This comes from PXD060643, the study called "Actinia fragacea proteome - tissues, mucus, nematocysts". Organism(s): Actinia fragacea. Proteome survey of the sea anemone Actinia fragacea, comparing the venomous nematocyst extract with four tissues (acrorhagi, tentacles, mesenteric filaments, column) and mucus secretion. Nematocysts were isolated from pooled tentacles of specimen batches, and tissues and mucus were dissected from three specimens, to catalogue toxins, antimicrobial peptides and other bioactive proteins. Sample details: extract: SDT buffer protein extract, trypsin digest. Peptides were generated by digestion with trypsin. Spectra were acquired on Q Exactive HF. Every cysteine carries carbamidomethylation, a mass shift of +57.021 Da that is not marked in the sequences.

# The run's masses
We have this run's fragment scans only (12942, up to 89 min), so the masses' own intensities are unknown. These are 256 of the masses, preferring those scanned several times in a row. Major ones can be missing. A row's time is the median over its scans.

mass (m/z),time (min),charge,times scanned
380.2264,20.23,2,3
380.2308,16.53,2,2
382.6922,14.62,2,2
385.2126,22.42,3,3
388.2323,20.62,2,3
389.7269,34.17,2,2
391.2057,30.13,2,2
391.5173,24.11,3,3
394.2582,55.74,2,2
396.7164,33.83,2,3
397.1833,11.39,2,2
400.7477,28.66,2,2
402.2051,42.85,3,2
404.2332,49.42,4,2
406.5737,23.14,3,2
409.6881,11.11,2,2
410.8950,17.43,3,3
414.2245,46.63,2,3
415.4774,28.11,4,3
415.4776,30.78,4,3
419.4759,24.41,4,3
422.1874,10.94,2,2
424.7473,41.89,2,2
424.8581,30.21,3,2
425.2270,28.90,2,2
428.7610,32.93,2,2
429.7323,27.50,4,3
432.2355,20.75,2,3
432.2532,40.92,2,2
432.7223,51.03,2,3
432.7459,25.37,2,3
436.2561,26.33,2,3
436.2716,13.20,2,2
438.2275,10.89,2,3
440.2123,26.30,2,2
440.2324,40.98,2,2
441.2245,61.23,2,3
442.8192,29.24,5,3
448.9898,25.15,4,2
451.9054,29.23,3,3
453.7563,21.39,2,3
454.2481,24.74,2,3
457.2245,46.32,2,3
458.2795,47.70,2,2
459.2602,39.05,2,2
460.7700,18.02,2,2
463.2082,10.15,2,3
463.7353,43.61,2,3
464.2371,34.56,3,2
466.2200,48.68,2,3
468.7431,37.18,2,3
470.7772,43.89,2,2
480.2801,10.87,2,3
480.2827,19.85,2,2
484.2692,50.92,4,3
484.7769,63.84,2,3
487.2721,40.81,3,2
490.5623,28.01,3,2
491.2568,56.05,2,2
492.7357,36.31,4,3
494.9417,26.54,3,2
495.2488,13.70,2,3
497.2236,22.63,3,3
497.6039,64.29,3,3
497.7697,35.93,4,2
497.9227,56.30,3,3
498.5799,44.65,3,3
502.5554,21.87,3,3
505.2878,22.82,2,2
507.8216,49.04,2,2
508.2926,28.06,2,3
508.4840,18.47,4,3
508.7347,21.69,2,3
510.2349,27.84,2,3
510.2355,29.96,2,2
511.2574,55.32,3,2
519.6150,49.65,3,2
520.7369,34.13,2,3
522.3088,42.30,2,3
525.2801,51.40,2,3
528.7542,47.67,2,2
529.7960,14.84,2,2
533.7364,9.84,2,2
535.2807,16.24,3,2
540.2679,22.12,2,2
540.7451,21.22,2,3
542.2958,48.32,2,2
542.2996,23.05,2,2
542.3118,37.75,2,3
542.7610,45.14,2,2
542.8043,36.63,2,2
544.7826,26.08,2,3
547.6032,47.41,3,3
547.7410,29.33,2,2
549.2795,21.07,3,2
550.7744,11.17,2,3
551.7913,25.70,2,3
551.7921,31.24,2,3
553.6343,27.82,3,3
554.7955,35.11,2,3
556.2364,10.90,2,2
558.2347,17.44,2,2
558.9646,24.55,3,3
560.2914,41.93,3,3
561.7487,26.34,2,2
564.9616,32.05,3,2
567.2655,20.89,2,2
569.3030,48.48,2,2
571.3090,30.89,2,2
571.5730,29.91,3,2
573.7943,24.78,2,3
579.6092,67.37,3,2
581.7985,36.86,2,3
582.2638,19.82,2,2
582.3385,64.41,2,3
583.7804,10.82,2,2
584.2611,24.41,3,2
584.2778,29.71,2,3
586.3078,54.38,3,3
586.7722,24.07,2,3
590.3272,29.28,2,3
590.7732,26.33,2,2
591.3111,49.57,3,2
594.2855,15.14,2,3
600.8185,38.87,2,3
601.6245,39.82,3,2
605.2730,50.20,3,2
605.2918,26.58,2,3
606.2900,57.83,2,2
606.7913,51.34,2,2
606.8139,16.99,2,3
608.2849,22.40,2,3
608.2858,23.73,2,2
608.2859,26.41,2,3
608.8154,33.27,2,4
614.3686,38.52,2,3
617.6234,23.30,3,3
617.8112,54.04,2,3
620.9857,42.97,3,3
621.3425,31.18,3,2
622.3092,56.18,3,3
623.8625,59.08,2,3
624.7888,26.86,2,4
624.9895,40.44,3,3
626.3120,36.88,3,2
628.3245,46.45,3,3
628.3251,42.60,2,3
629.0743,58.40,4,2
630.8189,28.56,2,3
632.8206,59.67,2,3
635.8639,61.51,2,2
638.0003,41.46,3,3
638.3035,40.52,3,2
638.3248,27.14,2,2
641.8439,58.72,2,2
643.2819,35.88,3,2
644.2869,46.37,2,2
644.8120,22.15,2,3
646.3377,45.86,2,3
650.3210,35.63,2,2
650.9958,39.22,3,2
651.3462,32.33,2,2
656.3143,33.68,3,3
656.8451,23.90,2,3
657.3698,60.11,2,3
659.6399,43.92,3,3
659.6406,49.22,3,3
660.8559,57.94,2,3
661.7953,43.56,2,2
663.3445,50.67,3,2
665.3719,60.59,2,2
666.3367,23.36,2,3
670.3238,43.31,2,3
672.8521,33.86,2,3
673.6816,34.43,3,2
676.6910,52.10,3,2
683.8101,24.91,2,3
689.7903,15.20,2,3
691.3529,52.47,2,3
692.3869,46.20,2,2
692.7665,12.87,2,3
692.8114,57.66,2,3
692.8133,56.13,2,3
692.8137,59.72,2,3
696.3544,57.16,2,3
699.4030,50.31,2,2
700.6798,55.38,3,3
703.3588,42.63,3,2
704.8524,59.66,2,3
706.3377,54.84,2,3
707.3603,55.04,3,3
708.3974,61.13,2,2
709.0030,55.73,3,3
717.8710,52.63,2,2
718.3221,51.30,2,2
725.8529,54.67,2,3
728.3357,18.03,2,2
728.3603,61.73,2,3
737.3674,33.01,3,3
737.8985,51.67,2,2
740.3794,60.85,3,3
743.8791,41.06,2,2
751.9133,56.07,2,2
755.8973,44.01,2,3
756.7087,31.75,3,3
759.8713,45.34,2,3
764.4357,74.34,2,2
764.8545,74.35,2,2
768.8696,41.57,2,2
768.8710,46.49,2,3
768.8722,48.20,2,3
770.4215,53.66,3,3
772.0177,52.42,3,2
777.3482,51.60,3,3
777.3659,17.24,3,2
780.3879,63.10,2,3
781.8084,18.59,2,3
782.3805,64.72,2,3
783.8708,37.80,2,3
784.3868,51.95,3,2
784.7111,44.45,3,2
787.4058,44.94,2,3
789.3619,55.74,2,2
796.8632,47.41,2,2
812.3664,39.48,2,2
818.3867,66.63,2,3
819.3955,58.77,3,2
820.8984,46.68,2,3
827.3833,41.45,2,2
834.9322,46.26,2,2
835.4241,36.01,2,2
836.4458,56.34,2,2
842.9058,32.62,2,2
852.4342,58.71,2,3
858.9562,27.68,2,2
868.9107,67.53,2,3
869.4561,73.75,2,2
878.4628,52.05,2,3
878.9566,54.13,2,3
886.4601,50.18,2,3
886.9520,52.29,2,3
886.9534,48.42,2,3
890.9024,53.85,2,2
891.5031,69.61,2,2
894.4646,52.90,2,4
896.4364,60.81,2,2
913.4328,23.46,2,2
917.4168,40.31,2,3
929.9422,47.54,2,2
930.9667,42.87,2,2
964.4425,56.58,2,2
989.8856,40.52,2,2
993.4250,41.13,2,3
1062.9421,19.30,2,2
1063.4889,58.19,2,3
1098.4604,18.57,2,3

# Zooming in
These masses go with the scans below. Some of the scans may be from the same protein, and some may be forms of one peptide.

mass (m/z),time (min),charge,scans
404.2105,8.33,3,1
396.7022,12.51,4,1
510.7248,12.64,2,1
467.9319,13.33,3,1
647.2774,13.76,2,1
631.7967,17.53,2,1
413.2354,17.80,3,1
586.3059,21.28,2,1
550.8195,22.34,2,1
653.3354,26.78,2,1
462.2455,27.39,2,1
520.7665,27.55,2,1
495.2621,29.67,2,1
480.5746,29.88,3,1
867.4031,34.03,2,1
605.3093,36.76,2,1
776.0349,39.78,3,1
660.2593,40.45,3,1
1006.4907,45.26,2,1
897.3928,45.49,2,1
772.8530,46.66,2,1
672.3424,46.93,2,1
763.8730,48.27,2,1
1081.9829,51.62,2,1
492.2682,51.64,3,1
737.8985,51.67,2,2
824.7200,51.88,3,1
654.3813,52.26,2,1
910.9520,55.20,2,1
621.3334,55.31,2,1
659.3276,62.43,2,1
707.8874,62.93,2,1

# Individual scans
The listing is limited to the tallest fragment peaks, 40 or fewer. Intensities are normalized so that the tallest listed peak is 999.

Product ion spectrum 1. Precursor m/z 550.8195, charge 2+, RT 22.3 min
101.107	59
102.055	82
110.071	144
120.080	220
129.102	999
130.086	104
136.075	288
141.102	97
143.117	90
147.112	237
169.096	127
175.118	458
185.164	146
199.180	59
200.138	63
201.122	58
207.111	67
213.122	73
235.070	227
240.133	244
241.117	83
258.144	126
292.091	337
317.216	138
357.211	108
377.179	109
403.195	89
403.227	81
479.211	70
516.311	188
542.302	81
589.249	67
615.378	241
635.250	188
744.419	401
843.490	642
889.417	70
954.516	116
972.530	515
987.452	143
Best match: KEVEVIIDR - 99%
From: Protocadherin-like protein (LOC116305383, A0A6P8IZC5, Actinia tenebrosa)
What each peak is:
101.107	59	a_1
102.055	82	imm. E
110.071	144	?
120.080	220	?
129.102	999	?
130.086	104	?
136.075	288	?
141.102	97	?
143.117	90	?
147.112	237	?
169.096	127	?
175.118	458	y_1
185.164	146	?
199.180	59	?
200.138	63	?
201.122	58	?
207.111	67	?
213.122	73	?
235.070	227	?
240.133	244	b_2-H2O
241.117	83	b_2-NH3
258.144	126	b_2
292.091	337	?
317.216	138	?
357.211	108	b_3
377.179	109	?
403.195	89	?
403.227	81	y_3
479.211	70	?
516.311	188	y_4
542.302	81	precursor-NH3^2
589.249	67	?
615.378	241	y_5
635.250	188	?
744.419	401	y_6
843.490	642	y_7
889.417	70	?
954.516	116	y_8-H2O
972.530	515	y_8
987.452	143	?

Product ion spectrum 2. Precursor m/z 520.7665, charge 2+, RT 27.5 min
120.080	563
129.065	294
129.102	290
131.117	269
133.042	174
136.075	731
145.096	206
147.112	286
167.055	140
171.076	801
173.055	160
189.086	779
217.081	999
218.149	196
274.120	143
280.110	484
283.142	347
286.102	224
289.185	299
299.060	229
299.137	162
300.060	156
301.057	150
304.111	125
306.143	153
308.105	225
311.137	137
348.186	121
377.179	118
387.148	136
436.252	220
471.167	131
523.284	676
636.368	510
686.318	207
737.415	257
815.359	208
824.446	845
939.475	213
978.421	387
Best match: TDSTISFAAK - 99%
From: DBH-like monooxygenase protein 2 homolog (LOC116291339, A0A6P8HF57, Actinia tenebrosa)
What each peak is:
120.080	563	imm. F
129.065	294	?
129.102	290	y_1-H2O
131.117	269	?
133.042	174	?
136.075	731	?
145.096	206	?
147.112	286	y_1
167.055	140	?
171.076	801	?
173.055	160	?
189.086	779	a_2
217.081	999	b_2
218.149	196	y_2
274.120	143	?
280.110	484	?
283.142	347	?
286.102	224	b_3-H2O
289.185	299	y_3
299.060	229	?
299.137	162	?
300.060	156	?
301.057	150	?
304.111	125	b_3
306.143	153	SFA internal
308.105	225	?
311.137	137	?
348.186	121	?
377.179	118	SFAA internal
387.148	136	b_4-H2O
436.252	220	y_4
471.167	131	?
523.284	676	y_5
636.368	510	y_6
686.318	207	?
737.415	257	y_7
815.359	208	?
824.446	845	y_8
939.475	213	y_9
978.421	387	?

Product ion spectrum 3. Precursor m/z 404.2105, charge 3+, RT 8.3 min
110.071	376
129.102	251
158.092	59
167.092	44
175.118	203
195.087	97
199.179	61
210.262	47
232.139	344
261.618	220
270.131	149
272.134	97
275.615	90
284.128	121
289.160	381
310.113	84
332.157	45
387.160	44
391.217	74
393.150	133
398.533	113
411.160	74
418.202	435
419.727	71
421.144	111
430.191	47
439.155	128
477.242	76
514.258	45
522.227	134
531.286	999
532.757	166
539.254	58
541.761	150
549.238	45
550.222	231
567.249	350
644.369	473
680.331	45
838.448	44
Best match: KEDGHIIENR - 99%
From: Protocadherin-like protein (LOC116305383, A0A6P8IZC5, Actinia tenebrosa)
What each peak is:
110.071	376	imm. H
129.102	251	?
158.092	59	y_1-NH3
167.092	44	GH-CO internal
175.118	203	y_1
195.087	97	GH internal
199.179	61	?
210.262	47	?
232.139	344	?
261.618	220	?
270.131	149	?
272.134	97	y_2-NH3
275.615	90	b_5-NH3^2
284.128	121	b_5^2
289.160	381	y_2
310.113	84	DGH internal
332.157	45	b_6-NH3^2
387.160	44	?
391.217	74	y_6^2
393.150	133	?
398.533	113	precursor-NH3^3
411.160	74	?
418.202	435	y_3
419.727	71	y_7^2
421.144	111	?
430.191	47	b_4
439.155	128	EDGH internal
477.242	76	y_8^2
514.258	45	y_4-NH3
522.227	134	?
531.286	999	y_4
532.757	166	y_9-H2O^2
539.254	58	a_5
541.761	150	y_9^2
549.238	45	b_5-H2O
550.222	231	b_5-NH3
567.249	350	b_5
644.369	473	y_5
680.331	45	b_6
838.448	44	y_7

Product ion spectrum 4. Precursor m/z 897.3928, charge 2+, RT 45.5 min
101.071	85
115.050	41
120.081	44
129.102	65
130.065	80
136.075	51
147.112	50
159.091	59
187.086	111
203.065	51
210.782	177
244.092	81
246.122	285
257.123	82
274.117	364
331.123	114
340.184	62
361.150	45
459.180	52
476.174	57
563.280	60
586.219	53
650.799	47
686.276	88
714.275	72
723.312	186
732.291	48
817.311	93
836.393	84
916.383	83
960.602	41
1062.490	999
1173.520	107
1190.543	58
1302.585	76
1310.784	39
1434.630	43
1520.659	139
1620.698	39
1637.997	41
Best match: SWSDQQPEICGEMVK - 99%
From: Uncharacterized protein LOC116297886 (LOC116297886, A0A6P8I2N1, Actinia tenebrosa)
What each peak is:
101.071	85	imm. Q
115.050	41	?
120.081	44	?
129.102	65	y_1-H2O
130.065	80	?
136.075	51	?
147.112	50	y_1
159.091	59	imm. W
187.086	111	?
203.065	51	SD internal
210.782	177	?
244.092	81	DQ internal
246.122	285	a_2
257.123	82	QQ internal
274.117	364	b_2
331.123	114	SDQ internal
340.184	62	PEI internal
361.150	45	b_3
459.180	52	SDQQ internal
476.174	57	b_4
563.280	60	y_5
586.219	53	b_5-H2O
650.799	47	y_11-H2O^2
686.276	88	PEICGE internal
714.275	72	b_6-H2O
723.312	186	y_6
732.291	48	b_6
817.311	93	?
836.393	84	y_7
916.383	83	?
960.602	41	?
1062.490	999	y_9
1173.520	107	y_10-NH3
1190.543	58	y_10
1302.585	76	?
1310.784	39	?
1434.630	43	?
1520.659	139	y_13
1620.698	39	?
1637.997	41	?

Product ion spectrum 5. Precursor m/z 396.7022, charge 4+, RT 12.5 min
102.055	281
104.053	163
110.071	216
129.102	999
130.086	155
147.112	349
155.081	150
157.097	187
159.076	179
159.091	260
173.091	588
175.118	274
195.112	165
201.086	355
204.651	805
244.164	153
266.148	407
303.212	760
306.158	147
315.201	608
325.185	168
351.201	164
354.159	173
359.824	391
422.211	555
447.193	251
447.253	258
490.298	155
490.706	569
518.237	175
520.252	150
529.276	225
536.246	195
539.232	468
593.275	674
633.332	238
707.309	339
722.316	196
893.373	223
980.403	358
Best match: LKPPAPSGECEDKR - 90%
From: Uncharacterized protein LOC116297886 (LOC116297886, A0A6P8I2N1, Actinia tenebrosa)
What each peak is:
102.055	281	imm. E
104.053	163	?
110.071	216	?
129.102	999	?
130.086	155	?
147.112	349	?
155.081	150	?
157.097	187	?
159.076	179	?
159.091	260	?
173.091	588	?
175.118	274	y_1
195.112	165	?
201.086	355	?
204.651	805	?
244.164	153	?
266.148	407	PPA internal
303.212	760	y_2
306.158	147	?
315.201	608	?
325.185	168	?
351.201	164	?
354.159	173	y_5^2
359.824	391	y_9^3
422.211	555	?
447.193	251	y_7^2
447.253	258	?
490.298	155	b_5-NH3
490.706	569	y_8^2
518.237	175	?
520.252	150	?
529.276	225	?
536.246	195	?
539.232	468	y_9^2
593.275	674	?
633.332	238	?
707.309	339	y_5
722.316	196	?
893.373	223	y_7
980.403	358	y_8

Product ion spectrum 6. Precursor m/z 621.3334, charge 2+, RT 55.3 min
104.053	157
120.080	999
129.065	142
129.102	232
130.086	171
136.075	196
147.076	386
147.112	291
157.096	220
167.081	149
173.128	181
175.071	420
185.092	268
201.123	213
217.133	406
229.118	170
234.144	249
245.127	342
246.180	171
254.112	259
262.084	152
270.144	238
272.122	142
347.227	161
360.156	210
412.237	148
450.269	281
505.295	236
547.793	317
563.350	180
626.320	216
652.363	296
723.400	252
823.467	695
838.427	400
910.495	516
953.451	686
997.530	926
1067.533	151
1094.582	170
Best match: FPSSPYIGFVK - 99%
From: Protocadherin-like protein (LOC116305383, A0A6P8IZC5, Actinia tenebrosa)
What each peak is:
104.053	157	?
120.080	999	imm. F
129.065	142	?
129.102	232	y_1-H2O
130.086	171	y_1-NH3
136.075	196	imm. Y
147.076	386	SS-CO internal
147.112	291	y_1
157.096	220	PS-CO internal
167.081	149	PS-H2O internal
173.128	181	?
175.071	420	SS internal
185.092	268	PS internal
201.123	213	?
217.133	406	a_2
229.118	170	?
234.144	249	?
245.127	342	b_2
246.180	171	y_2
254.112	259	PSS-H2O internal
262.084	152	?
270.144	238	?
272.122	142	PSS internal
347.227	161	?
360.156	210	?
412.237	148	y_7^2
450.269	281	y_4
505.295	236	?
547.793	317	y_10^2
563.350	180	y_5
626.320	216	?
652.363	296	?
723.400	252	?
823.467	695	y_7
838.427	400	?
910.495	516	y_8
953.451	686	?
997.530	926	y_9
1067.533	151	?
1094.582	170	y_10

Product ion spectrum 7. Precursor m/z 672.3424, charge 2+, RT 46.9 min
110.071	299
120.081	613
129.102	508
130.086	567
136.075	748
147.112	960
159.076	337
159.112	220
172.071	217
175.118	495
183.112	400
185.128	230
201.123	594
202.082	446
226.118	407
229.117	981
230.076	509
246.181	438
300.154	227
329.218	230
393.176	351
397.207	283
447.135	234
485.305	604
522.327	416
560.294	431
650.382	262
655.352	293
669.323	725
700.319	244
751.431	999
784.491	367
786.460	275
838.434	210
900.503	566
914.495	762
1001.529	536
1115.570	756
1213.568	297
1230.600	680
Best match: LDNSYTQYLVK - 90%
From: Protocadherin-like protein (LOC116305383, A0A6P8IZC5, Actinia tenebrosa)
What each peak is:
110.071	299	?
120.081	613	?
129.102	508	y_1-H2O
130.086	567	y_1-NH3
136.075	748	imm. Y
147.112	960	y_1
159.076	337	?
159.112	220	?
172.071	217	?
175.118	495	?
183.112	400	?
185.128	230	?
201.123	594	a_2
202.082	446	NS internal
226.118	407	?
229.117	981	b_2
230.076	509	DN internal
246.181	438	y_2
300.154	227	?
329.218	230	?
393.176	351	YTQ internal
397.207	283	?
447.135	234	?
485.305	604	?
522.327	416	y_4
560.294	431	?
650.382	262	y_5
655.352	293	?
669.323	725	?
700.319	244	?
751.431	999	y_6
784.491	367	?
786.460	275	?
838.434	210	?
900.503	566	?
914.495	762	y_7
1001.529	536	y_8
1115.570	756	y_9
1213.568	297	y_10-NH3
1230.600	680	y_10

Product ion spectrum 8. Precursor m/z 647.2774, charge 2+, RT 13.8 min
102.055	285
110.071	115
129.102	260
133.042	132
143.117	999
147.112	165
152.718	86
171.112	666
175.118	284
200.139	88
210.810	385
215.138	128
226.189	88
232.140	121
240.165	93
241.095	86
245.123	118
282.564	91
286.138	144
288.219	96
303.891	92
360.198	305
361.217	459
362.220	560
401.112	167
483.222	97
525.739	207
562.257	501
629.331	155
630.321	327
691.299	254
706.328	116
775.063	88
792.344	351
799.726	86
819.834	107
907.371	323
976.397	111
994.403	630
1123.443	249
Best match: GLESDTESDQGR - 90%
From: Dystrophin-like (LOC116295253, A0A6P8HTY3, Actinia tenebrosa)
What each peak is:
102.055	285	imm. E
110.071	115	?
129.102	260	?
133.042	132	?
143.117	999	a_2
147.112	165	?
152.718	86	?
171.112	666	b_2
175.118	284	y_1
200.139	88	?
210.810	385	?
215.138	128	?
226.189	88	?
232.140	121	y_2
240.165	93	?
241.095	86	?
245.123	118	?
282.564	91	?
286.138	144	?
288.219	96	?
303.891	92	?
360.198	305	y_3
361.217	459	?
362.220	560	?
401.112	167	?
483.222	97	?
525.739	207	?
562.257	501	y_5
629.331	155	?
630.321	327	?
691.299	254	y_6
706.328	116	?
775.063	88	?
792.344	351	y_7
799.726	86	?
819.834	107	?
907.371	323	y_8
976.397	111	y_9-H2O
994.403	630	y_9
1123.443	249	y_10

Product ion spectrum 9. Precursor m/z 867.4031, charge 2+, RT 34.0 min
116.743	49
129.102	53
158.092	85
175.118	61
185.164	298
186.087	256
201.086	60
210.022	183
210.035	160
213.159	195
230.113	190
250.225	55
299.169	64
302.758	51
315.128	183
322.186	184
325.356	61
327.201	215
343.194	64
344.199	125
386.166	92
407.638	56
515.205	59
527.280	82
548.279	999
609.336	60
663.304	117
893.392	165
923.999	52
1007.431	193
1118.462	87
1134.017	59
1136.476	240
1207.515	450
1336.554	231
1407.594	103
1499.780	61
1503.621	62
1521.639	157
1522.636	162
Best match: LVNAEAENTEDPEFR - 99%
From: Vinculin (LOC116293823, A0A6P8HPZ5, Actinia tenebrosa)
What each peak is:
116.743	49	?
129.102	53	?
158.092	85	y_1-NH3
175.118	61	y_1
185.164	298	a_2
186.087	256	NA internal
201.086	60	AE internal
210.022	183	?
210.035	160	?
213.159	195	b_2
230.113	190	?
250.225	55	?
299.169	64	?
302.758	51	?
315.128	183	NAE internal
322.186	184	y_2
325.356	61	?
327.201	215	b_3
343.194	64	?
344.199	125	?
386.166	92	NAEA internal
407.638	56	?
515.205	59	?
527.280	82	b_5
548.279	999	y_4
609.336	60	?
663.304	117	y_5
893.392	165	y_7
923.999	52	?
1007.431	193	y_8
1118.462	87	y_9-H2O
1134.017	59	?
1136.476	240	y_9
1207.515	450	y_10
1336.554	231	y_11
1407.594	103	y_12
1499.780	61	?
1503.621	62	y_13-H2O
1521.639	157	y_13
1522.636	162	y_13+i

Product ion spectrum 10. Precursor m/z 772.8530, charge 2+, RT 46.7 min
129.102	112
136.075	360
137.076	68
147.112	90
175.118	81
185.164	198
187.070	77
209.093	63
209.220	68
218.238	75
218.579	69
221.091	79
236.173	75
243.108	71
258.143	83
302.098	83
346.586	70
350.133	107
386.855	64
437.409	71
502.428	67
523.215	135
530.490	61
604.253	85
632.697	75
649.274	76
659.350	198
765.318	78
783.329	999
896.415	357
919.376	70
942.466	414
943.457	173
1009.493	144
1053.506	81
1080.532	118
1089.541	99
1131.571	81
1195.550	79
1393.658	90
Best match: YGEDALLPYCESK - 99%
From: Retinal dehydrogenase 1-like (LOC116308659, A0A6P8J5M4, Actinia tenebrosa)
What each peak is:
129.102	112	y_1-H2O
136.075	360	imm. Y
137.076	68	?
147.112	90	y_1
175.118	81	?
185.164	198	?
187.070	77	GE internal
209.093	63	?
209.220	68	?
218.238	75	?
218.579	69	?
221.091	79	b_2
236.173	75	?
243.108	71	?
258.143	83	?
302.098	83	GED internal
346.586	70	?
350.133	107	b_3
386.855	64	?
437.409	71	?
502.428	67	?
523.215	135	y_4
530.490	61	?
604.253	85	?
632.697	75	?
649.274	76	b_6
659.350	198	?
765.318	78	y_6-H2O
783.329	999	y_6
896.415	357	y_7
919.376	70	?
942.466	414	?
943.457	173	?
1009.493	144	y_8
1053.506	81	?
1080.532	118	y_9
1089.541	99	?
1131.571	81	?
1195.550	79	y_10
1393.658	90	?

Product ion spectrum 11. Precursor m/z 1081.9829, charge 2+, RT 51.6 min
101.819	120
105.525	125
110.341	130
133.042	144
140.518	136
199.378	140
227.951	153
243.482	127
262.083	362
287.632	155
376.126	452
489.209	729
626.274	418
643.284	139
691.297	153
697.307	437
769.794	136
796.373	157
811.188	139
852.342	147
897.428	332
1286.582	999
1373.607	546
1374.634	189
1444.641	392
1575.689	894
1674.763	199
Best match: CTNLVMASPEYTVASGDYGK - 90%
From: Protocadherin-like protein (LOC116305383, A0A6P8IZC5, Actinia tenebrosa)
What each peak is:
101.819	120	?
105.525	125	?
110.341	130	?
133.042	144	a_1
140.518	136	?
199.378	140	?
227.951	153	?
243.482	127	?
262.083	362	b_2
287.632	155	?
376.126	452	b_3
489.209	729	b_4
626.274	418	y_6
643.284	139	?
691.297	153	?
697.307	437	y_7
769.794	136	?
796.373	157	y_8
811.188	139	?
852.342	147	?
897.428	332	y_9
1286.582	999	y_12
1373.607	546	y_13
1374.634	189	?
1444.641	392	y_14
1575.689	894	y_15
1674.763	199	y_16

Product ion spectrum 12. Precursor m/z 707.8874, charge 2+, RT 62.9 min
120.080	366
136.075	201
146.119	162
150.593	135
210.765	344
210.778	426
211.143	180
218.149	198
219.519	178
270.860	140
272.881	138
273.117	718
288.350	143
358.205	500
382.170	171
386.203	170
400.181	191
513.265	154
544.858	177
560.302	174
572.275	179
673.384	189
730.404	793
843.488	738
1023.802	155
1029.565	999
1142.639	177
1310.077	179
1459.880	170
Best match: ASNIWLGLNDIAK - 99%
From: Uncharacterized protein LOC116296722 (LOC116296722, A0A6P8HZ03, Actinia tenebrosa)
What each peak is:
120.080	366	?
136.075	201	?
146.119	162	?
150.593	135	?
210.765	344	?
210.778	426	?
211.143	180	?
218.149	198	y_2
219.519	178	?
270.860	140	?
272.881	138	?
273.117	718	b_3
288.350	143	?
358.205	500	a_4
382.170	171	?
386.203	170	b_4
400.181	191	GLND internal
513.265	154	?
544.858	177	?
560.302	174	y_5
572.275	179	b_5
673.384	189	y_6
730.404	793	y_7
843.488	738	y_8
1023.802	155	?
1029.565	999	y_9
1142.639	177	y_10
1310.077	179	?
1459.880	170	?

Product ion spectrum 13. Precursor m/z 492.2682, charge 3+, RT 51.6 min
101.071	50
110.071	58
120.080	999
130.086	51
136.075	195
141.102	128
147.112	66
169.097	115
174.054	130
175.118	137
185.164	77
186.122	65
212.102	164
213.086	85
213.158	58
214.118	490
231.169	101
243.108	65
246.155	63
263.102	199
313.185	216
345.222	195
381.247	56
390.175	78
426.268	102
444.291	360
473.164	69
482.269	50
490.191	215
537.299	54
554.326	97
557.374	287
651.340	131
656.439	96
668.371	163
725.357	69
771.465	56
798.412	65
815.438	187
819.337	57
Best match: ETVPNYDVIVVAR - 99%
From: Protocadherin-like protein (LOC116305383, A0A6P8IZC5, Actinia tenebrosa)
What each peak is:
101.071	50	?
110.071	58	?
120.080	999	?
130.086	51	?
136.075	195	imm. Y
141.102	128	?
147.112	66	?
169.097	115	?
174.054	130	?
175.118	137	y_1
185.164	77	?
186.122	65	?
212.102	164	?
213.086	85	b_2-H2O
213.158	58	?
214.118	490	?
231.169	101	?
243.108	65	?
246.155	63	y_2
263.102	199	?
313.185	216	?
345.222	195	y_3
381.247	56	?
390.175	78	?
426.268	102	?
444.291	360	y_4
473.164	69	?
482.269	50	?
490.191	215	PNYD internal
537.299	54	?
554.326	97	?
557.374	287	y_5
651.340	131	?
656.439	96	y_6
668.371	163	?
725.357	69	?
771.465	56	y_7
798.412	65	?
815.438	187	?
819.337	57	b_7

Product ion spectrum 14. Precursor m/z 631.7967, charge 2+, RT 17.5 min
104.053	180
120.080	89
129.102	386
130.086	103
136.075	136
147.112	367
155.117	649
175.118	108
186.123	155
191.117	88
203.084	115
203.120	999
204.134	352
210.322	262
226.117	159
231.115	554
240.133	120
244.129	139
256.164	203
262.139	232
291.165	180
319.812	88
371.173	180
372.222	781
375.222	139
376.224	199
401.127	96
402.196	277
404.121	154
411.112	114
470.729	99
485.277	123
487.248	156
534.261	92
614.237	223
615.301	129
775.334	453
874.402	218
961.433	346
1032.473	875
Best match: LMGSVCQDPQK - 99%
From: Vinculin (LOC116293823, A0A6P8HPZ5, Actinia tenebrosa)
What each peak is:
104.053	180	imm. M
120.080	89	?
129.102	386	y_1-H2O
130.086	103	y_1-NH3
136.075	136	?
147.112	367	y_1
155.117	649	?
175.118	108	?
186.123	155	?
191.117	88	?
203.084	115	?
203.120	999	?
204.134	352	?
210.322	262	?
226.117	159	GSV-H2O internal
231.115	554	?
240.133	120	?
244.129	139	GSV internal
256.164	203	?
262.139	232	?
291.165	180	?
319.812	88	?
371.173	180	b_4-H2O
372.222	781	y_3
375.222	139	?
376.224	199	?
401.127	96	?
402.196	277	?
404.121	154	CQD internal
411.112	114	?
470.729	99	?
485.277	123	?
487.248	156	y_4
534.261	92	?
614.237	223	?
615.301	129	y_5
775.334	453	y_6
874.402	218	y_7
961.433	346	y_8
1032.473	875	?

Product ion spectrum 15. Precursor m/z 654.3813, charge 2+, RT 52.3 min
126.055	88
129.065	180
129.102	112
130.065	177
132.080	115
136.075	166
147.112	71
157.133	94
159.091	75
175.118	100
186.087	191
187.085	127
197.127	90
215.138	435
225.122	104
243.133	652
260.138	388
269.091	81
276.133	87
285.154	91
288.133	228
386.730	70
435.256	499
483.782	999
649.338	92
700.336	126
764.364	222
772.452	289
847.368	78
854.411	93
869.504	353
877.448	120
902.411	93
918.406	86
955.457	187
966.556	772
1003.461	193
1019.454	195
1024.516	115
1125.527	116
Best match: ELVPPPTSLLNK - 90%
From: Protocadherin-like protein (LOC116305383, A0A6P8IZC5, Actinia tenebrosa)
What each peak is:
126.055	88	?
129.065	180	?
129.102	112	y_1-H2O
130.065	177	?
132.080	115	?
136.075	166	?
147.112	71	y_1
157.133	94	?
159.091	75	?
175.118	100	?
186.087	191	?
187.085	127	?
197.127	90	VP internal
215.138	435	a_2
225.122	104	b_2-H2O
243.133	652	b_2
260.138	388	?
269.091	81	?
276.133	87	?
285.154	91	?
288.133	228	?
386.730	70	y_7^2
435.256	499	y_8^2
483.782	999	y_9^2
649.338	92	?
700.336	126	?
764.364	222	?
772.452	289	y_7
847.368	78	?
854.411	93	?
869.504	353	y_8
877.448	120	?
902.411	93	?
918.406	86	?
955.457	187	?
966.556	772	y_9
1003.461	193	?
1019.454	195	?
1024.516	115	?
1125.527	116	?
Probably mixed in: TWTAM(ox)NTYFR, charge 2, m/z 653.80; its peaks: 175.12 (y_1); 288.13 (b_2); 700.34 (y_5); 847.37 (y_6); 918.41 (y_7); 1019.45 (y_8)

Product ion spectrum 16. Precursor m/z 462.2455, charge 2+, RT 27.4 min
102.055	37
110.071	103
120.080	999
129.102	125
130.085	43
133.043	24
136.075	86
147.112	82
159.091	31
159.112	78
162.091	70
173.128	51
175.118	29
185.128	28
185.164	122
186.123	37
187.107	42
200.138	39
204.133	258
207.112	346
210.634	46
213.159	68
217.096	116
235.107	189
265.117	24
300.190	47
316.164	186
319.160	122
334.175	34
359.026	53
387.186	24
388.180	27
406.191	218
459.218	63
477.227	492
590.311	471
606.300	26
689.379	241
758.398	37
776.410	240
Best match: FSVIASDGK - 99%
From: Protocadherin-like protein (LOC116305383, A0A6P8IZC5, Actinia tenebrosa)
What each peak is:
102.055	37	?
110.071	103	?
120.080	999	imm. F
129.102	125	y_1-H2O
130.085	43	y_1-NH3
133.043	24	?
136.075	86	?
147.112	82	y_1
159.091	31	?
159.112	78	?
162.091	70	?
173.128	51	?
175.118	29	?
185.128	28	IA internal
185.164	122	VI-CO internal
186.123	37	y_2-H2O
187.107	42	y_2-NH3
200.138	39	?
204.133	258	y_2
207.112	346	a_2
210.634	46	?
213.159	68	VI internal
217.096	116	b_2-H2O
235.107	189	b_2
265.117	24	?
300.190	47	SVI internal
316.164	186	b_3-H2O
319.160	122	y_3
334.175	34	b_3
359.026	53	?
387.186	24	IASD internal
388.180	27	y_4-H2O
406.191	218	y_4
459.218	63	y_5-H2O
477.227	492	y_5
590.311	471	y_6
606.300	26	?
689.379	241	y_7
758.398	37	y_8-H2O
776.410	240	y_8

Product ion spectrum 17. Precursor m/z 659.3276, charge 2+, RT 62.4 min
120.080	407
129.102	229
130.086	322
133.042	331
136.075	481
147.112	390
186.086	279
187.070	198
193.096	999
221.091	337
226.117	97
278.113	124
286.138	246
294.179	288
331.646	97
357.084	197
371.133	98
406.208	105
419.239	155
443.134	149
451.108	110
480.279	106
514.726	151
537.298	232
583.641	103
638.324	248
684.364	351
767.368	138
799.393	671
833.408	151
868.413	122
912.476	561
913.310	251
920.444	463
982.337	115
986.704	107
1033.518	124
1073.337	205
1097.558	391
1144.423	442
Best match: GYGQLDFGSVFK - 99%
From: 3-hydroxyisobutyrate dehydrogenase (LOC116288581, A0A6P8H7F7, Actinia tenebrosa)
What each peak is:
120.080	407	imm. F
129.102	229	y_1-H2O
130.086	322	y_1-NH3
133.042	331	?
136.075	481	imm. Y
147.112	390	y_1
186.086	279	GQ internal
187.070	198	?
193.096	999	a_2
221.091	337	b_2
226.117	97	?
278.113	124	b_3
286.138	246	?
294.179	288	y_2
331.646	97	?
357.084	197	?
371.133	98	?
406.208	105	?
419.239	155	?
443.134	149	?
451.108	110	?
480.279	106	y_4
514.726	151	?
537.298	232	y_5
583.641	103	?
638.324	248	?
684.364	351	y_6
767.368	138	?
799.393	671	y_7
833.408	151	?
868.413	122	?
912.476	561	y_8
913.310	251	?
920.444	463	?
982.337	115	?
986.704	107	?
1033.518	124	?
1073.337	205	?
1097.558	391	y_10
1144.423	442	?

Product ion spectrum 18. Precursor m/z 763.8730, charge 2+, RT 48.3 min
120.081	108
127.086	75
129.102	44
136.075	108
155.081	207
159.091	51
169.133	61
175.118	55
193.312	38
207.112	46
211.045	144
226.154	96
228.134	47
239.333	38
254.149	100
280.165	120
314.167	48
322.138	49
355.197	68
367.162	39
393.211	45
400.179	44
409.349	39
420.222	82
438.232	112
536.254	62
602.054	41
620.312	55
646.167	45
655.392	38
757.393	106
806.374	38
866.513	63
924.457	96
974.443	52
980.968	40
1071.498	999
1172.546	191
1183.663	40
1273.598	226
Best match: GPVTTPGCPEGWLR - 99%
From: Uncharacterized protein LOC116296722 (LOC116296722, A0A6P8HZ03, Actinia tenebrosa)
What each peak is:
120.081	108	?
127.086	75	a_2
129.102	44	?
136.075	108	?
155.081	207	b_2
159.091	51	imm. W
169.133	61	?
175.118	55	y_1
193.312	38	?
207.112	46	?
211.045	144	?
226.154	96	a_3
228.134	47	?
239.333	38	?
254.149	100	b_3
280.165	120	?
314.167	48	?
322.138	49	?
355.197	68	b_4
367.162	39	?
393.211	45	?
400.179	44	?
409.349	39	?
420.222	82	?
438.232	112	b_5-H2O
536.254	62	y_9^2
602.054	41	?
620.312	55	?
646.167	45	?
655.392	38	?
757.393	106	y_6
806.374	38	?
866.513	63	?
924.457	96	?
974.443	52	y_8
980.968	40	?
1071.498	999	y_9
1172.546	191	y_10
1183.663	40	?
1273.598	226	y_11

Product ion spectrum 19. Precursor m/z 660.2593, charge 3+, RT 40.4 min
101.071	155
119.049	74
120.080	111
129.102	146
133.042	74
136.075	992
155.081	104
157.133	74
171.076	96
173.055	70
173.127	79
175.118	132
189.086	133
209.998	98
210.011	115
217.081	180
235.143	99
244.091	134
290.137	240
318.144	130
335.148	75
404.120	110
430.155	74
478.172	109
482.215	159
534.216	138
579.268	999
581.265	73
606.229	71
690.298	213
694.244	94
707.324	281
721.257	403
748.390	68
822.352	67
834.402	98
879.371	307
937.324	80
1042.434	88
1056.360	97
Best match: TDPGYCQDYGDQPFCR - 99%
From: Uncharacterized protein LOC116297886 (LOC116297886, A0A6P8I2N1, Actinia tenebrosa)
What each peak is:
101.071	155	imm. Q
119.049	74	?
120.080	111	imm. F
129.102	146	?
133.042	74	imm. C(cam)
136.075	992	imm. Y
155.081	104	PG internal
157.133	74	?
171.076	96	?
173.055	70	GD internal
173.127	79	?
175.118	132	y_1
189.086	133	a_2
209.998	98	?
210.011	115	?
217.081	180	b_2
235.143	99	?
244.091	134	QD internal
290.137	240	y_4^2
318.144	130	PGY internal
335.148	75	y_2
404.120	110	CQD internal
430.155	74	?
478.172	109	PGYC internal
482.215	159	y_3
534.216	138	b_5
579.268	999	y_4
581.265	73	?
606.229	71	PGYCQ internal
690.298	213	y_5-NH3
694.244	94	b_6
707.324	281	y_5
721.257	403	PGYCQD internal
748.390	68	?
822.352	67	y_6
834.402	98	?
879.371	307	y_7
937.324	80	b_8
1042.434	88	y_8
1056.360	97	?

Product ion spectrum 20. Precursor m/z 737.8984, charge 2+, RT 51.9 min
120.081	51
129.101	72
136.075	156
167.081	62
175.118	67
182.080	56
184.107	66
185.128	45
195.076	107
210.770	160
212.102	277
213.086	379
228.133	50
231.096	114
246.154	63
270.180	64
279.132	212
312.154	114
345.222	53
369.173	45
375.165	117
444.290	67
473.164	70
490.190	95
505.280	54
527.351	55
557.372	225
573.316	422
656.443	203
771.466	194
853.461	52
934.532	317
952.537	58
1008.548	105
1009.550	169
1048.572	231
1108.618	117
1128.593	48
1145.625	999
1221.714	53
The same neutral mass as scan 13, in a different charge state and at about the same time. Recurring here: that scan's y_1, y_2, y_3, y_4, y_5, y_6 and y_7.
Best match: ETVPNYDVIVVAR - 99%
From: Protocadherin-like protein (LOC116305383, A0A6P8IZC5, Actinia tenebrosa)
What each peak is:
120.081	51	?
129.101	72	?
136.075	156	imm. Y
167.081	62	?
175.118	67	y_1
182.080	56	?
184.107	66	PN-CO internal
185.128	45	?
195.076	107	?
210.770	160	?
212.102	277	PN internal
213.086	379	b_2-H2O
228.133	50	?
231.096	114	b_2
246.154	63	y_2
270.180	64	VVA internal
279.132	212	?
312.154	114	b_3-H2O
345.222	53	y_3
369.173	45	?
375.165	117	PNY internal
444.290	67	y_4
473.164	70	?
490.190	95	PNYD internal
505.280	54	?
527.351	55	?
557.372	225	y_5
573.316	422	y_10^2
656.443	203	y_6
771.466	194	y_7
853.461	52	?
934.532	317	y_8
952.537	58	?
1008.548	105	?
1009.550	169	?
1048.572	231	y_9
1108.618	117	?
1128.593	48	y_10-NH3
1145.625	999	y_10
1221.714	53	?

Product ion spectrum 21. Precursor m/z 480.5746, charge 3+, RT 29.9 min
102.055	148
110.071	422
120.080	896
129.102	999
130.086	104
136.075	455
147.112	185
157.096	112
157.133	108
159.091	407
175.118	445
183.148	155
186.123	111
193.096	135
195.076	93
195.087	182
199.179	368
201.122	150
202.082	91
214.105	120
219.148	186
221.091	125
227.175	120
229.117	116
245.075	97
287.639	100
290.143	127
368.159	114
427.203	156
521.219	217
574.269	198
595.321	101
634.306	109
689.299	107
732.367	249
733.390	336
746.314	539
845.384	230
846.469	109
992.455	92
Best match: KVGYFVGDFHDR - 99%
From: Protocadherin-like protein (LOC116305383, A0A6P8IZC5, Actinia tenebrosa)
What each peak is:
102.055	148	?
110.071	422	imm. H
120.080	896	imm. F
129.102	999	VG-CO internal
130.086	104	?
136.075	455	imm. Y
147.112	185	?
157.096	112	VG internal
157.133	108	?
159.091	407	?
175.118	445	y_1
183.148	155	?
186.123	111	?
193.096	135	GY-CO internal
195.076	93	?
195.087	182	?
199.179	368	?
201.122	150	?
202.082	91	?
214.105	120	y_3^2
219.148	186	?
221.091	125	GY internal
227.175	120	?
229.117	116	?
245.075	97	?
287.639	100	y_4^2
290.143	127	y_2
368.159	114	GYF internal
427.203	156	y_3
521.219	217	?
574.269	198	y_4
595.321	101	b_5
634.306	109	?
689.299	107	y_5
732.367	249	?
733.390	336	?
746.314	539	y_6
845.384	230	y_7
846.469	109	?
992.455	92	y_8

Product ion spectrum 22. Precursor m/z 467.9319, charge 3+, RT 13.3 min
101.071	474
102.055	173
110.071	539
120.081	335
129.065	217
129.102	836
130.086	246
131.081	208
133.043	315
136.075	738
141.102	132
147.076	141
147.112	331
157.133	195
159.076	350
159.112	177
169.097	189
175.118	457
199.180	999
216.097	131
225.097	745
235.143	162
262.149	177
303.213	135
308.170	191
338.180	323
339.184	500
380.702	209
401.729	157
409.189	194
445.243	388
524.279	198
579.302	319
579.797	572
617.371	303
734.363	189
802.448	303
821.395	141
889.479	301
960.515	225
Best match: LIQSASGQSNLKR - 99%
From: Retinal dehydrogenase 1-like (LOC116308659, A0A6P8J5M4, Actinia tenebrosa)
What each peak is:
101.071	474	imm. Q
102.055	173	?
110.071	539	?
120.081	335	?
129.065	217	?
129.102	836	?
130.086	246	?
131.081	208	?
133.043	315	?
136.075	738	?
141.102	132	?
147.076	141	?
147.112	331	?
157.133	195	?
159.076	350	?
159.112	177	?
169.097	189	?
175.118	457	y_1
199.180	999	a_2
216.097	131	ASG internal
225.097	745	?
235.143	162	?
262.149	177	?
303.213	135	y_2
308.170	191	?
338.180	323	?
339.184	500	?
380.702	209	?
401.729	157	y_7^2
409.189	194	?
445.243	388	y_8^2
524.279	198	y_10^2
579.302	319	y_11-H2O^2
579.797	572	y_11-NH3^2
617.371	303	y_5
734.363	189	?
802.448	303	y_7
821.395	141	?
889.479	301	y_8
960.515	225	y_9

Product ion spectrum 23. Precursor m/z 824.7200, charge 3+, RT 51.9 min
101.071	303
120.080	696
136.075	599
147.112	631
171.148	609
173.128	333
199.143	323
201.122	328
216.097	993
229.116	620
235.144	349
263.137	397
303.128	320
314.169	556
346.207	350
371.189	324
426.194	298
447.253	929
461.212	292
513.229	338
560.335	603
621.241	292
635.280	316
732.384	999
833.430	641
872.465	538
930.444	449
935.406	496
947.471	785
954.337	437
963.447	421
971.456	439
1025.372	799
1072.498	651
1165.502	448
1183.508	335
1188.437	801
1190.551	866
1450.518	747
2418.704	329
Best match: LDSQSPGSYFTVNENTGDITAQK - 99%
From: Protocadherin-like protein (LOC116305383, A0A6P8IZC5, Actinia tenebrosa)
What each peak is:
101.071	303	imm. Q
120.080	696	imm. F
136.075	599	imm. Y
147.112	631	y_1
171.148	609	?
173.128	333	?
199.143	323	?
201.122	328	a_2
216.097	993	SQ internal
229.116	620	b_2
235.144	349	?
263.137	397	?
303.128	320	SQS internal
314.169	556	?
346.207	350	y_3
371.189	324	?
426.194	298	b_4-H2O
447.253	929	y_4
461.212	292	?
513.229	338	b_5-H2O
560.335	603	y_5
621.241	292	?
635.280	316	?
732.384	999	y_7
833.430	641	y_8
872.465	538	?
930.444	449	y_9-NH3
935.406	496	b_9
947.471	785	y_9
954.337	437	?
963.447	421	?
971.456	439	y_18^2
1025.372	799	?
1072.498	651	?
1165.502	448	b_11-H2O
1183.508	335	b_11
1188.437	801	?
1190.551	866	y_11
1450.518	747	?
2418.704	329	?

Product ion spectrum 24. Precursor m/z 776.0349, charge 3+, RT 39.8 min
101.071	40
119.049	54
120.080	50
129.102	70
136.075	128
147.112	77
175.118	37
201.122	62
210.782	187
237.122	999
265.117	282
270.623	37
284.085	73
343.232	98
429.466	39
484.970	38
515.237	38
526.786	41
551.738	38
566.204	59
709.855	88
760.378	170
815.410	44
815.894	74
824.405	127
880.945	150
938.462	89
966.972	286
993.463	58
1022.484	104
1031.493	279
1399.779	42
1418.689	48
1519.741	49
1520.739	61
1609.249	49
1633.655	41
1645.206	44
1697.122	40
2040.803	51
Best match: TYEGDIQTGSTELDRETSPVK - 90%
From: Protocadherin-like protein (LOC116305383, A0A6P8IZC5, Actinia tenebrosa)
What each peak is:
101.071	40	imm. Q
119.049	54	?
120.080	50	?
129.102	70	y_1-H2O
136.075	128	imm. Y
147.112	77	y_1
175.118	37	?
201.122	62	?
210.782	187	?
237.122	999	a_2
265.117	282	b_2
270.623	37	?
284.085	73	?
343.232	98	y_3
429.466	39	?
484.970	38	?
515.237	38	?
526.786	41	?
551.738	38	?
566.204	59	b_5
709.855	88	y_13^2
760.378	170	y_14^2
815.410	44	y_15-H2O^2
815.894	74	y_15-NH3^2
824.405	127	y_15^2
880.945	150	y_16^2
938.462	89	y_17^2
966.972	286	y_18^2
993.463	58	?
1022.484	104	y_19-H2O^2
1031.493	279	y_19^2
1399.779	42	?
1418.689	48	y_13
1519.741	49	y_14
1520.739	61	y_14+i
1609.249	49	?
1633.655	41	?
1645.206	44	?
1697.122	40	?
2040.803	51	?

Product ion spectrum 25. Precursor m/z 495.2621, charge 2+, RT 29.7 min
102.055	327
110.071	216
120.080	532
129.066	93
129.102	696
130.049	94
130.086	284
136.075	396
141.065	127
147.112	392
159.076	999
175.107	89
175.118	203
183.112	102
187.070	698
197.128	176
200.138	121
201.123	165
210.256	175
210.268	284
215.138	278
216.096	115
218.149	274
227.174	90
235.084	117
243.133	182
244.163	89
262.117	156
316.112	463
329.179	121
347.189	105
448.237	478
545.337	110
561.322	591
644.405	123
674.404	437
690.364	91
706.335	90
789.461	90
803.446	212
Best match: DAELLTEAK - 99%
From: Dystrophin-like (LOC116295253, A0A6P8HTY3, Actinia tenebrosa)
What each peak is:
102.055	327	imm. E
110.071	216	?
120.080	532	?
129.066	93	?
129.102	696	y_1-H2O
130.049	94	?
130.086	284	y_1-NH3
136.075	396	?
141.065	127	?
147.112	392	y_1
159.076	999	a_2
175.107	89	?
175.118	203	?
183.112	102	?
187.070	698	b_2
197.128	176	LT-H2O internal
200.138	121	y_2-H2O
201.123	165	y_2-NH3
210.256	175	?
210.268	284	?
215.138	278	LT internal
216.096	115	?
218.149	274	y_2
227.174	90	LL internal
235.084	117	?
243.133	182	EL internal
244.163	89	?
262.117	156	?
316.112	463	b_3
329.179	121	y_3-H2O
347.189	105	y_3
448.237	478	y_4
545.337	110	?
561.322	591	y_5
644.405	123	?
674.404	437	y_6
690.364	91	?
706.335	90	?
789.461	90	?
803.446	212	y_7

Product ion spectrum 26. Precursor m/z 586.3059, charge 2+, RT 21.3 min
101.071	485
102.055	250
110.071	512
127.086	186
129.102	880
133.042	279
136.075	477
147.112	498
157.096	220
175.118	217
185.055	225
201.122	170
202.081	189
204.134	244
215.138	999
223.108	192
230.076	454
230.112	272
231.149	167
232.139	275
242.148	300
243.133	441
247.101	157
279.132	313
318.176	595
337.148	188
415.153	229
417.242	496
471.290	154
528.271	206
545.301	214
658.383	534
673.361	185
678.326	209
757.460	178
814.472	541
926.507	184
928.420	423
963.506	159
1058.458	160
Best match: NDQGVLQVNGK - 99%
From: Protocadherin-like protein (LOC116305383, A0A6P8IZC5, Actinia tenebrosa)
What each peak is:
101.071	485	imm. Q
102.055	250	?
110.071	512	?
127.086	186	?
129.102	880	y_1-H2O
133.042	279	?
136.075	477	?
147.112	498	y_1
157.096	220	?
175.118	217	?
185.055	225	?
201.122	170	?
202.081	189	a_2
204.134	244	y_2
215.138	999	?
223.108	192	?
230.076	454	b_2
230.112	272	?
231.149	167	?
232.139	275	?
242.148	300	?
243.133	441	?
247.101	157	?
279.132	313	?
318.176	595	y_3
337.148	188	?
415.153	229	b_4
417.242	496	y_4
471.290	154	?
528.271	206	y_5-NH3
545.301	214	y_5
658.383	534	y_6
673.361	185	?
678.326	209	?
757.460	178	y_7
814.472	541	y_8
926.507	184	?
928.420	423	?
963.506	159	?
1058.458	160	?

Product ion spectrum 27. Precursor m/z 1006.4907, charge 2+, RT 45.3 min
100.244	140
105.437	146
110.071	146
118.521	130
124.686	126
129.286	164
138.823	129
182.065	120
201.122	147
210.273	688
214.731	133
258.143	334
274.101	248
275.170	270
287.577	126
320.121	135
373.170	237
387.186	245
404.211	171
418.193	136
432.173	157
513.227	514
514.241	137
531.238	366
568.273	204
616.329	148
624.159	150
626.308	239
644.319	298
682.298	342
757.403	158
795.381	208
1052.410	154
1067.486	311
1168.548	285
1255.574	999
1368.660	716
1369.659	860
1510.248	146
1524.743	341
Best match: ISADTGVISTGSQIDYEAGK - 99%
From: Protocadherin-like protein (LOC116305383, A0A6P8IZC5, Actinia tenebrosa)
What each peak is:
100.244	140	?
105.437	146	?
110.071	146	?
118.521	130	?
124.686	126	?
129.286	164	?
138.823	129	?
182.065	120	?
201.122	147	b_2
210.273	688	?
214.731	133	?
258.143	334	y_3-NH3
274.101	248	SAD internal
275.170	270	y_3
287.577	126	?
320.121	135	?
373.170	237	DTGV internal
387.186	245	b_4
404.211	171	y_4
418.193	136	?
432.173	157	?
513.227	514	?
514.241	137	?
531.238	366	?
568.273	204	?
616.329	148	a_7
624.159	150	?
626.308	239	b_7-H2O
644.319	298	b_7
682.298	342	y_6
757.403	158	b_8
795.381	208	y_7
1052.410	154	?
1067.486	311	y_10
1168.548	285	y_11
1255.574	999	y_12
1368.660	716	y_13
1369.659	860	y_13+i
1510.248	146	?
1524.743	341	y_15

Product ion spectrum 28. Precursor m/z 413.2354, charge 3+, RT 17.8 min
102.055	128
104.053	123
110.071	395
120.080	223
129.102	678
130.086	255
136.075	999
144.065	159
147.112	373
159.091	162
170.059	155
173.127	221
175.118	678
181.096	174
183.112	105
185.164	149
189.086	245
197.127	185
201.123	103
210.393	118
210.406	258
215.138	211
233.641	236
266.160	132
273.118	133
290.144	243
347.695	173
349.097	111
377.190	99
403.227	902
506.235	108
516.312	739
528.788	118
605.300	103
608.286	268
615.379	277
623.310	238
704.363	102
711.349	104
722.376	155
Against scan 1, this peptide measures about 137.06 Da heavier. The peaks in common include that scan's y_1, y_3, y_4 and y_5.
Best match: HKEVEVIIDR - 99%
From: Protocadherin-like protein (LOC116305383, A0A6P8IZC5, Actinia tenebrosa)
What each peak is:
102.055	128	imm. E
104.053	123	?
110.071	395	imm. H
120.080	223	?
129.102	678	?
130.086	255	?
136.075	999	?
144.065	159	?
147.112	373	?
159.091	162	?
170.059	155	?
173.127	221	?
175.118	678	y_1
181.096	174	?
183.112	105	?
185.164	149	?
189.086	245	?
197.127	185	?
201.123	103	?
210.393	118	?
210.406	258	?
215.138	211	?
233.641	236	?
266.160	132	b_2
273.118	133	y_2-NH3
290.144	243	y_2
347.695	173	?
349.097	111	?
377.190	99	b_3-H2O
403.227	902	y_3
506.235	108	?
516.312	739	y_4
528.788	118	?
605.300	103	b_5-H2O
608.286	268	?
615.379	277	y_5
623.310	238	b_5
704.363	102	b_6-H2O
711.349	104	?
722.376	155	b_6

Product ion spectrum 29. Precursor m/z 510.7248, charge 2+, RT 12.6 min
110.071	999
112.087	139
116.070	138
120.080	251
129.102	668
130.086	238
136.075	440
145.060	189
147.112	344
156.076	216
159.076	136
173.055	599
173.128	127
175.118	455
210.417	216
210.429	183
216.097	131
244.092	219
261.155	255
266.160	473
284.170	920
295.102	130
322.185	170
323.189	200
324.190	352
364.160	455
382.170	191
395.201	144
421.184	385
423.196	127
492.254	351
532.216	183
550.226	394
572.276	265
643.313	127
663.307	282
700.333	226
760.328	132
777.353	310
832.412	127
Best match: DGANLECGGK - 99%
From: Retinal dehydrogenase 1-like (LOC116308659, A0A6P8J5M4, Actinia tenebrosa)
What each peak is:
110.071	999	?
112.087	139	?
116.070	138	?
120.080	251	?
129.102	668	y_1-H2O
130.086	238	y_1-NH3
136.075	440	?
145.060	189	a_2
147.112	344	y_1
156.076	216	?
159.076	136	?
173.055	599	b_2
173.128	127	?
175.118	455	?
210.417	216	?
210.429	183	?
216.097	131	a_3
244.092	219	b_3
261.155	255	y_3
266.160	473	?
284.170	920	?
295.102	130	?
322.185	170	?
323.189	200	?
324.190	352	?
364.160	455	?
382.170	191	?
395.201	144	?
421.184	385	y_4
423.196	127	?
492.254	351	?
532.216	183	y_5-H2O
550.226	394	y_5
572.276	265	?
643.313	127	?
663.307	282	y_6
700.333	226	?
760.328	132	y_7-NH3
777.353	310	y_7
832.412	127	?

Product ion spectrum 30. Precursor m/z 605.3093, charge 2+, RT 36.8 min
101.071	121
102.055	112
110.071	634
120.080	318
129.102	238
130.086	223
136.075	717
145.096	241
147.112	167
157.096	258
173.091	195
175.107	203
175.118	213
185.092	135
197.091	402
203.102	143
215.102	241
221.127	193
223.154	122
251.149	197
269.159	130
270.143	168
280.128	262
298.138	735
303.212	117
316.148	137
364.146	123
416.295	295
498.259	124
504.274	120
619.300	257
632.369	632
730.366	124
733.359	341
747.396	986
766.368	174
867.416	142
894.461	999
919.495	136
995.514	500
Best match: (ac)-ATTFDSELRK - 99%
From: Prefoldin subunit 1-like (LOC116288564, A0A6P8H4F3, Actinia tenebrosa)
What each peak is:
101.071	121	?
102.055	112	imm. E
110.071	634	?
120.080	318	imm. F
129.102	238	y_1-H2O
130.086	223	y_1-NH3
136.075	717	?
145.096	241	?
147.112	167	y_1
157.096	258	?
173.091	195	?
175.107	203	TT-CO internal
175.118	213	?
185.092	135	TT-H2O internal
197.091	402	b_2-H2O
203.102	143	TT internal
215.102	241	b_2
221.127	193	?
223.154	122	?
251.149	197	?
269.159	130	?
270.143	168	?
280.128	262	?
298.138	735	b_3-H2O
303.212	117	y_2
316.148	137	b_3
364.146	123	TFD internal
416.295	295	y_3
498.259	124	y_8^2
504.274	120	?
619.300	257	?
632.369	632	y_5
730.366	124	y_6-NH3
733.359	341	?
747.396	986	y_6
766.368	174	?
867.416	142	?
894.461	999	y_7
919.495	136	?
995.514	500	y_8

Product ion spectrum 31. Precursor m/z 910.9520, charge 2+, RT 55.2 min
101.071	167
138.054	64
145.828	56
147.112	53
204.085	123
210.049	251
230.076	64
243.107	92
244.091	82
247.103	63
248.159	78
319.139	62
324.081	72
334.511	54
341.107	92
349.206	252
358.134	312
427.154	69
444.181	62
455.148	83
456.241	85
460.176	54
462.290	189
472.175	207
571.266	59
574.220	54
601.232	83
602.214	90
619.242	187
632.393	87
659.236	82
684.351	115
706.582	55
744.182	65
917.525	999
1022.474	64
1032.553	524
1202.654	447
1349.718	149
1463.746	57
Best match: NDQNFGIN(deam)PSTGLITTK - 99%
From: Protocadherin-like protein (LOC116305383, A0A6P8IZC5, Actinia tenebrosa)
What each peak is:
101.071	167	imm. Q
138.054	64	?
145.828	56	?
147.112	53	y_1
204.085	123	?
210.049	251	?
230.076	64	b_2
243.107	92	QN internal
244.091	82	DQ internal
247.103	63	?
248.159	78	y_2
319.139	62	NFG internal
324.081	72	?
334.511	54	?
341.107	92	b_3-NH3
349.206	252	y_3
358.134	312	b_3
427.154	69	?
444.181	62	a_4
455.148	83	b_4-NH3
456.241	85	PSTGL internal
460.176	54	?
462.290	189	y_4
472.175	207	b_4
571.266	59	?
574.220	54	?
601.232	83	b_5-H2O
602.214	90	b_5-NH3
619.242	187	b_5
632.393	87	y_6
659.236	82	b_6-NH3
684.351	115	?
706.582	55	?
744.182	65	?
917.525	999	y_9
1022.474	64	?
1032.553	524	y_10
1202.654	447	y_12
1349.718	149	y_13
1463.746	57	?

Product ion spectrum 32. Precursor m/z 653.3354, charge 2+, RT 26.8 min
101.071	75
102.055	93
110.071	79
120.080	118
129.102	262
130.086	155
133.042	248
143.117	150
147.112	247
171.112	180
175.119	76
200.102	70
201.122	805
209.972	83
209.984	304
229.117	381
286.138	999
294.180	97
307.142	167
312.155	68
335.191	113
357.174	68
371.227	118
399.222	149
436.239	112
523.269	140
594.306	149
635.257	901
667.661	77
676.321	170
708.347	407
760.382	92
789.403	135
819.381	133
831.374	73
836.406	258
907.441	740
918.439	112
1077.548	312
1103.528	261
Best match: DLGLAQNASTSTK - 99%
From: 3-hydroxyisobutyrate dehydrogenase (LOC116288581, A0A6P8H7F7, Actinia tenebrosa)
What each peak is:
101.071	75	imm. Q
102.055	93	?
110.071	79	?
120.080	118	?
129.102	262	y_1-H2O
130.086	155	y_1-NH3
133.042	248	?
143.117	150	LG-CO internal
147.112	247	y_1
171.112	180	LG internal
175.119	76	?
200.102	70	AQ internal
201.122	805	a_2
209.972	83	?
209.984	304	?
229.117	381	b_2
286.138	999	b_3
294.180	97	?
307.142	167	?
312.155	68	?
335.191	113	y_3
357.174	68	?
371.227	118	a_4
399.222	149	b_4
436.239	112	y_4
523.269	140	y_5
594.306	149	y_6
635.257	901	?
667.661	77	?
676.321	170	?
708.347	407	y_7
760.382	92	?
789.403	135	?
819.381	133	y_8-NH3
831.374	73	?
836.406	258	y_8
907.441	740	y_9
918.439	112	?
1077.548	312	y_11
1103.528	261	?

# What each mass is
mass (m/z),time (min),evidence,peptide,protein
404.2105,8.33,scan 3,KEDGHIIENR,Protocadherin-like protein (A0A6P8IZC5)
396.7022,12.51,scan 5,LKPPAPSGECEDKR,Uncharacterized protein LOC116297886 (A0A6P8I2N1)
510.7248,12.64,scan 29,DGANLECGGK,Retinal dehydrogenase 1-like (A0A6P8J5M4)
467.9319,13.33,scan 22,LIQSASGQSNLKR,Retinal dehydrogenase 1-like (A0A6P8J5M4)
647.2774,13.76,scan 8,GLESDTESDQGR,Dystrophin-like (A0A6P8HTY3)
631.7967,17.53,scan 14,LMGSVCQDPQK,Vinculin (A0A6P8HPZ5)
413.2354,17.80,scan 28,HKEVEVIIDR,Protocadherin-like protein (A0A6P8IZC5)
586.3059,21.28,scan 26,NDQGVLQVNGK,Protocadherin-like protein (A0A6P8IZC5)
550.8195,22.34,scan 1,KEVEVIIDR,Protocadherin-like protein (A0A6P8IZC5)
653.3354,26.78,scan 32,DLGLAQNASTSTK,3-hydroxyisobutyrate dehydrogenase (A0A6P8H7F7)
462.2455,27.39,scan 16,FSVIASDGK,Protocadherin-like protein (A0A6P8IZC5)
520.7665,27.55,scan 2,TDSTISFAAK,DBH-like monooxygenase protein 2 homolog (A0A6P8HF57)
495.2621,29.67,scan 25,DAELLTEAK,Dystrophin-like (A0A6P8HTY3)
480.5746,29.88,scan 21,KVGYFVGDFHDR,Protocadherin-like protein (A0A6P8IZC5)
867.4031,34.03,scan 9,LVNAEAENTEDPEFR,Vinculin (A0A6P8HPZ5)
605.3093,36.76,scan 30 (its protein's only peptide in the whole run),(ac)-ATTFDSELRK,Prefoldin subunit 1-like (A0A6P8H4F3) (rests on one peptide)
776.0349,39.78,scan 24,TYEGDIQTGSTELDRETSPVK,Protocadherin-like protein (A0A6P8IZC5)
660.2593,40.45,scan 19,TDPGYCQDYGDQPFCR,Uncharacterized protein LOC116297886 (A0A6P8I2N1)
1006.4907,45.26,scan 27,ISADTGVISTGSQIDYEAGK,Protocadherin-like protein (A0A6P8IZC5)
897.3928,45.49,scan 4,SWSDQQPEICGEMVK,Uncharacterized protein LOC116297886 (A0A6P8I2N1)
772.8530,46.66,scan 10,YGEDALLPYCESK,Retinal dehydrogenase 1-like (A0A6P8J5M4)
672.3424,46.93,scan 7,LDNSYTQYLVK,Protocadherin-like protein (A0A6P8IZC5)
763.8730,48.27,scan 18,GPVTTPGCPEGWLR,Uncharacterized protein LOC116296722 (A0A6P8HZ03)
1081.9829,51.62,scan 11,CTNLVMASPEYTVASGDYGK,Protocadherin-like protein (A0A6P8IZC5)
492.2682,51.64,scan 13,ETVPNYDVIVVAR,Protocadherin-like protein (A0A6P8IZC5)
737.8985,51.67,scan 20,ETVPNYDVIVVAR,Protocadherin-like protein (A0A6P8IZC5)
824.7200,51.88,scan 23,LDSQSPGSYFTVNENTGDITAQK,Protocadherin-like protein (A0A6P8IZC5)
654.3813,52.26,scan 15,ELVPPPTSLLNK,Protocadherin-like protein (A0A6P8IZC5)
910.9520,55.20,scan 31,NDQNFGIN(deam)PSTGLITTK,Protocadherin-like protein (A0A6P8IZC5)
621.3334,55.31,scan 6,FPSSPYIGFVK,Protocadherin-like protein (A0A6P8IZC5)
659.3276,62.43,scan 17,GYGQLDFGSVFK,3-hydroxyisobutyrate dehydrogenase (A0A6P8H7F7)
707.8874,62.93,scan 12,ASNIWLGLNDIAK,Uncharacterized protein LOC116296722 (A0A6P8HZ03)

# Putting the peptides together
- Scans 1, 3, 6, 7, 11, 13, 15, 16, 20, 21, 23, 24, 26, 27, 28 and 31: 15 peptides of Protocadherin-like protein (LOC116305383, A0A6P8IZC5, Actinia tenebrosa). These scans cover residues 2496-2515, 2592-2608, 2614-2626, 2705-2715, 2811-2831, 2833-2841, 2862-2872, 3334-3356, 3418-3429, 3515-3534, 3701-3710, 3719-3728, 3845-3855 and 3863-3874 of its 4373 residues.
- Scans 4, 5 and 19: 3 peptides of Uncharacterized protein LOC116297886 (LOC116297886, A0A6P8I2N1, Actinia tenebrosa). These scans cover residues 47-77 and 88-101 of its 144 residues.
- Scans 8 and 25: 2 peptides of Dystrophin-like (LOC116295253, A0A6P8HTY3, Actinia tenebrosa). These scans cover residues 3726-3734 and 3810-3821 of its 3862 residues.
- Scans 9 and 14: 2 peptides of Vinculin (LOC116293823, A0A6P8HPZ5, Actinia tenebrosa). These scans cover residues 304-314 and 656-670 of its 970 residues.
- Scans 10, 22 and 29: 3 peptides of Retinal dehydrogenase 1-like (LOC116308659, A0A6P8J5M4, Actinia tenebrosa). These scans cover residues 247-259, 358-367 and 472-484 of its 495 residues.
- Scans 12 and 18: 2 peptides of Uncharacterized protein LOC116296722 (LOC116296722, A0A6P8HZ03, Actinia tenebrosa). These scans cover residues 371-383 and 1217-1230 of its 2756 residues.
- Scans 17 and 32: 2 peptides of 3-hydroxyisobutyrate dehydrogenase (LOC116288581, A0A6P8H7F7, Actinia tenebrosa). These scans cover residues 278-290 and 310-321 of its 329 residues.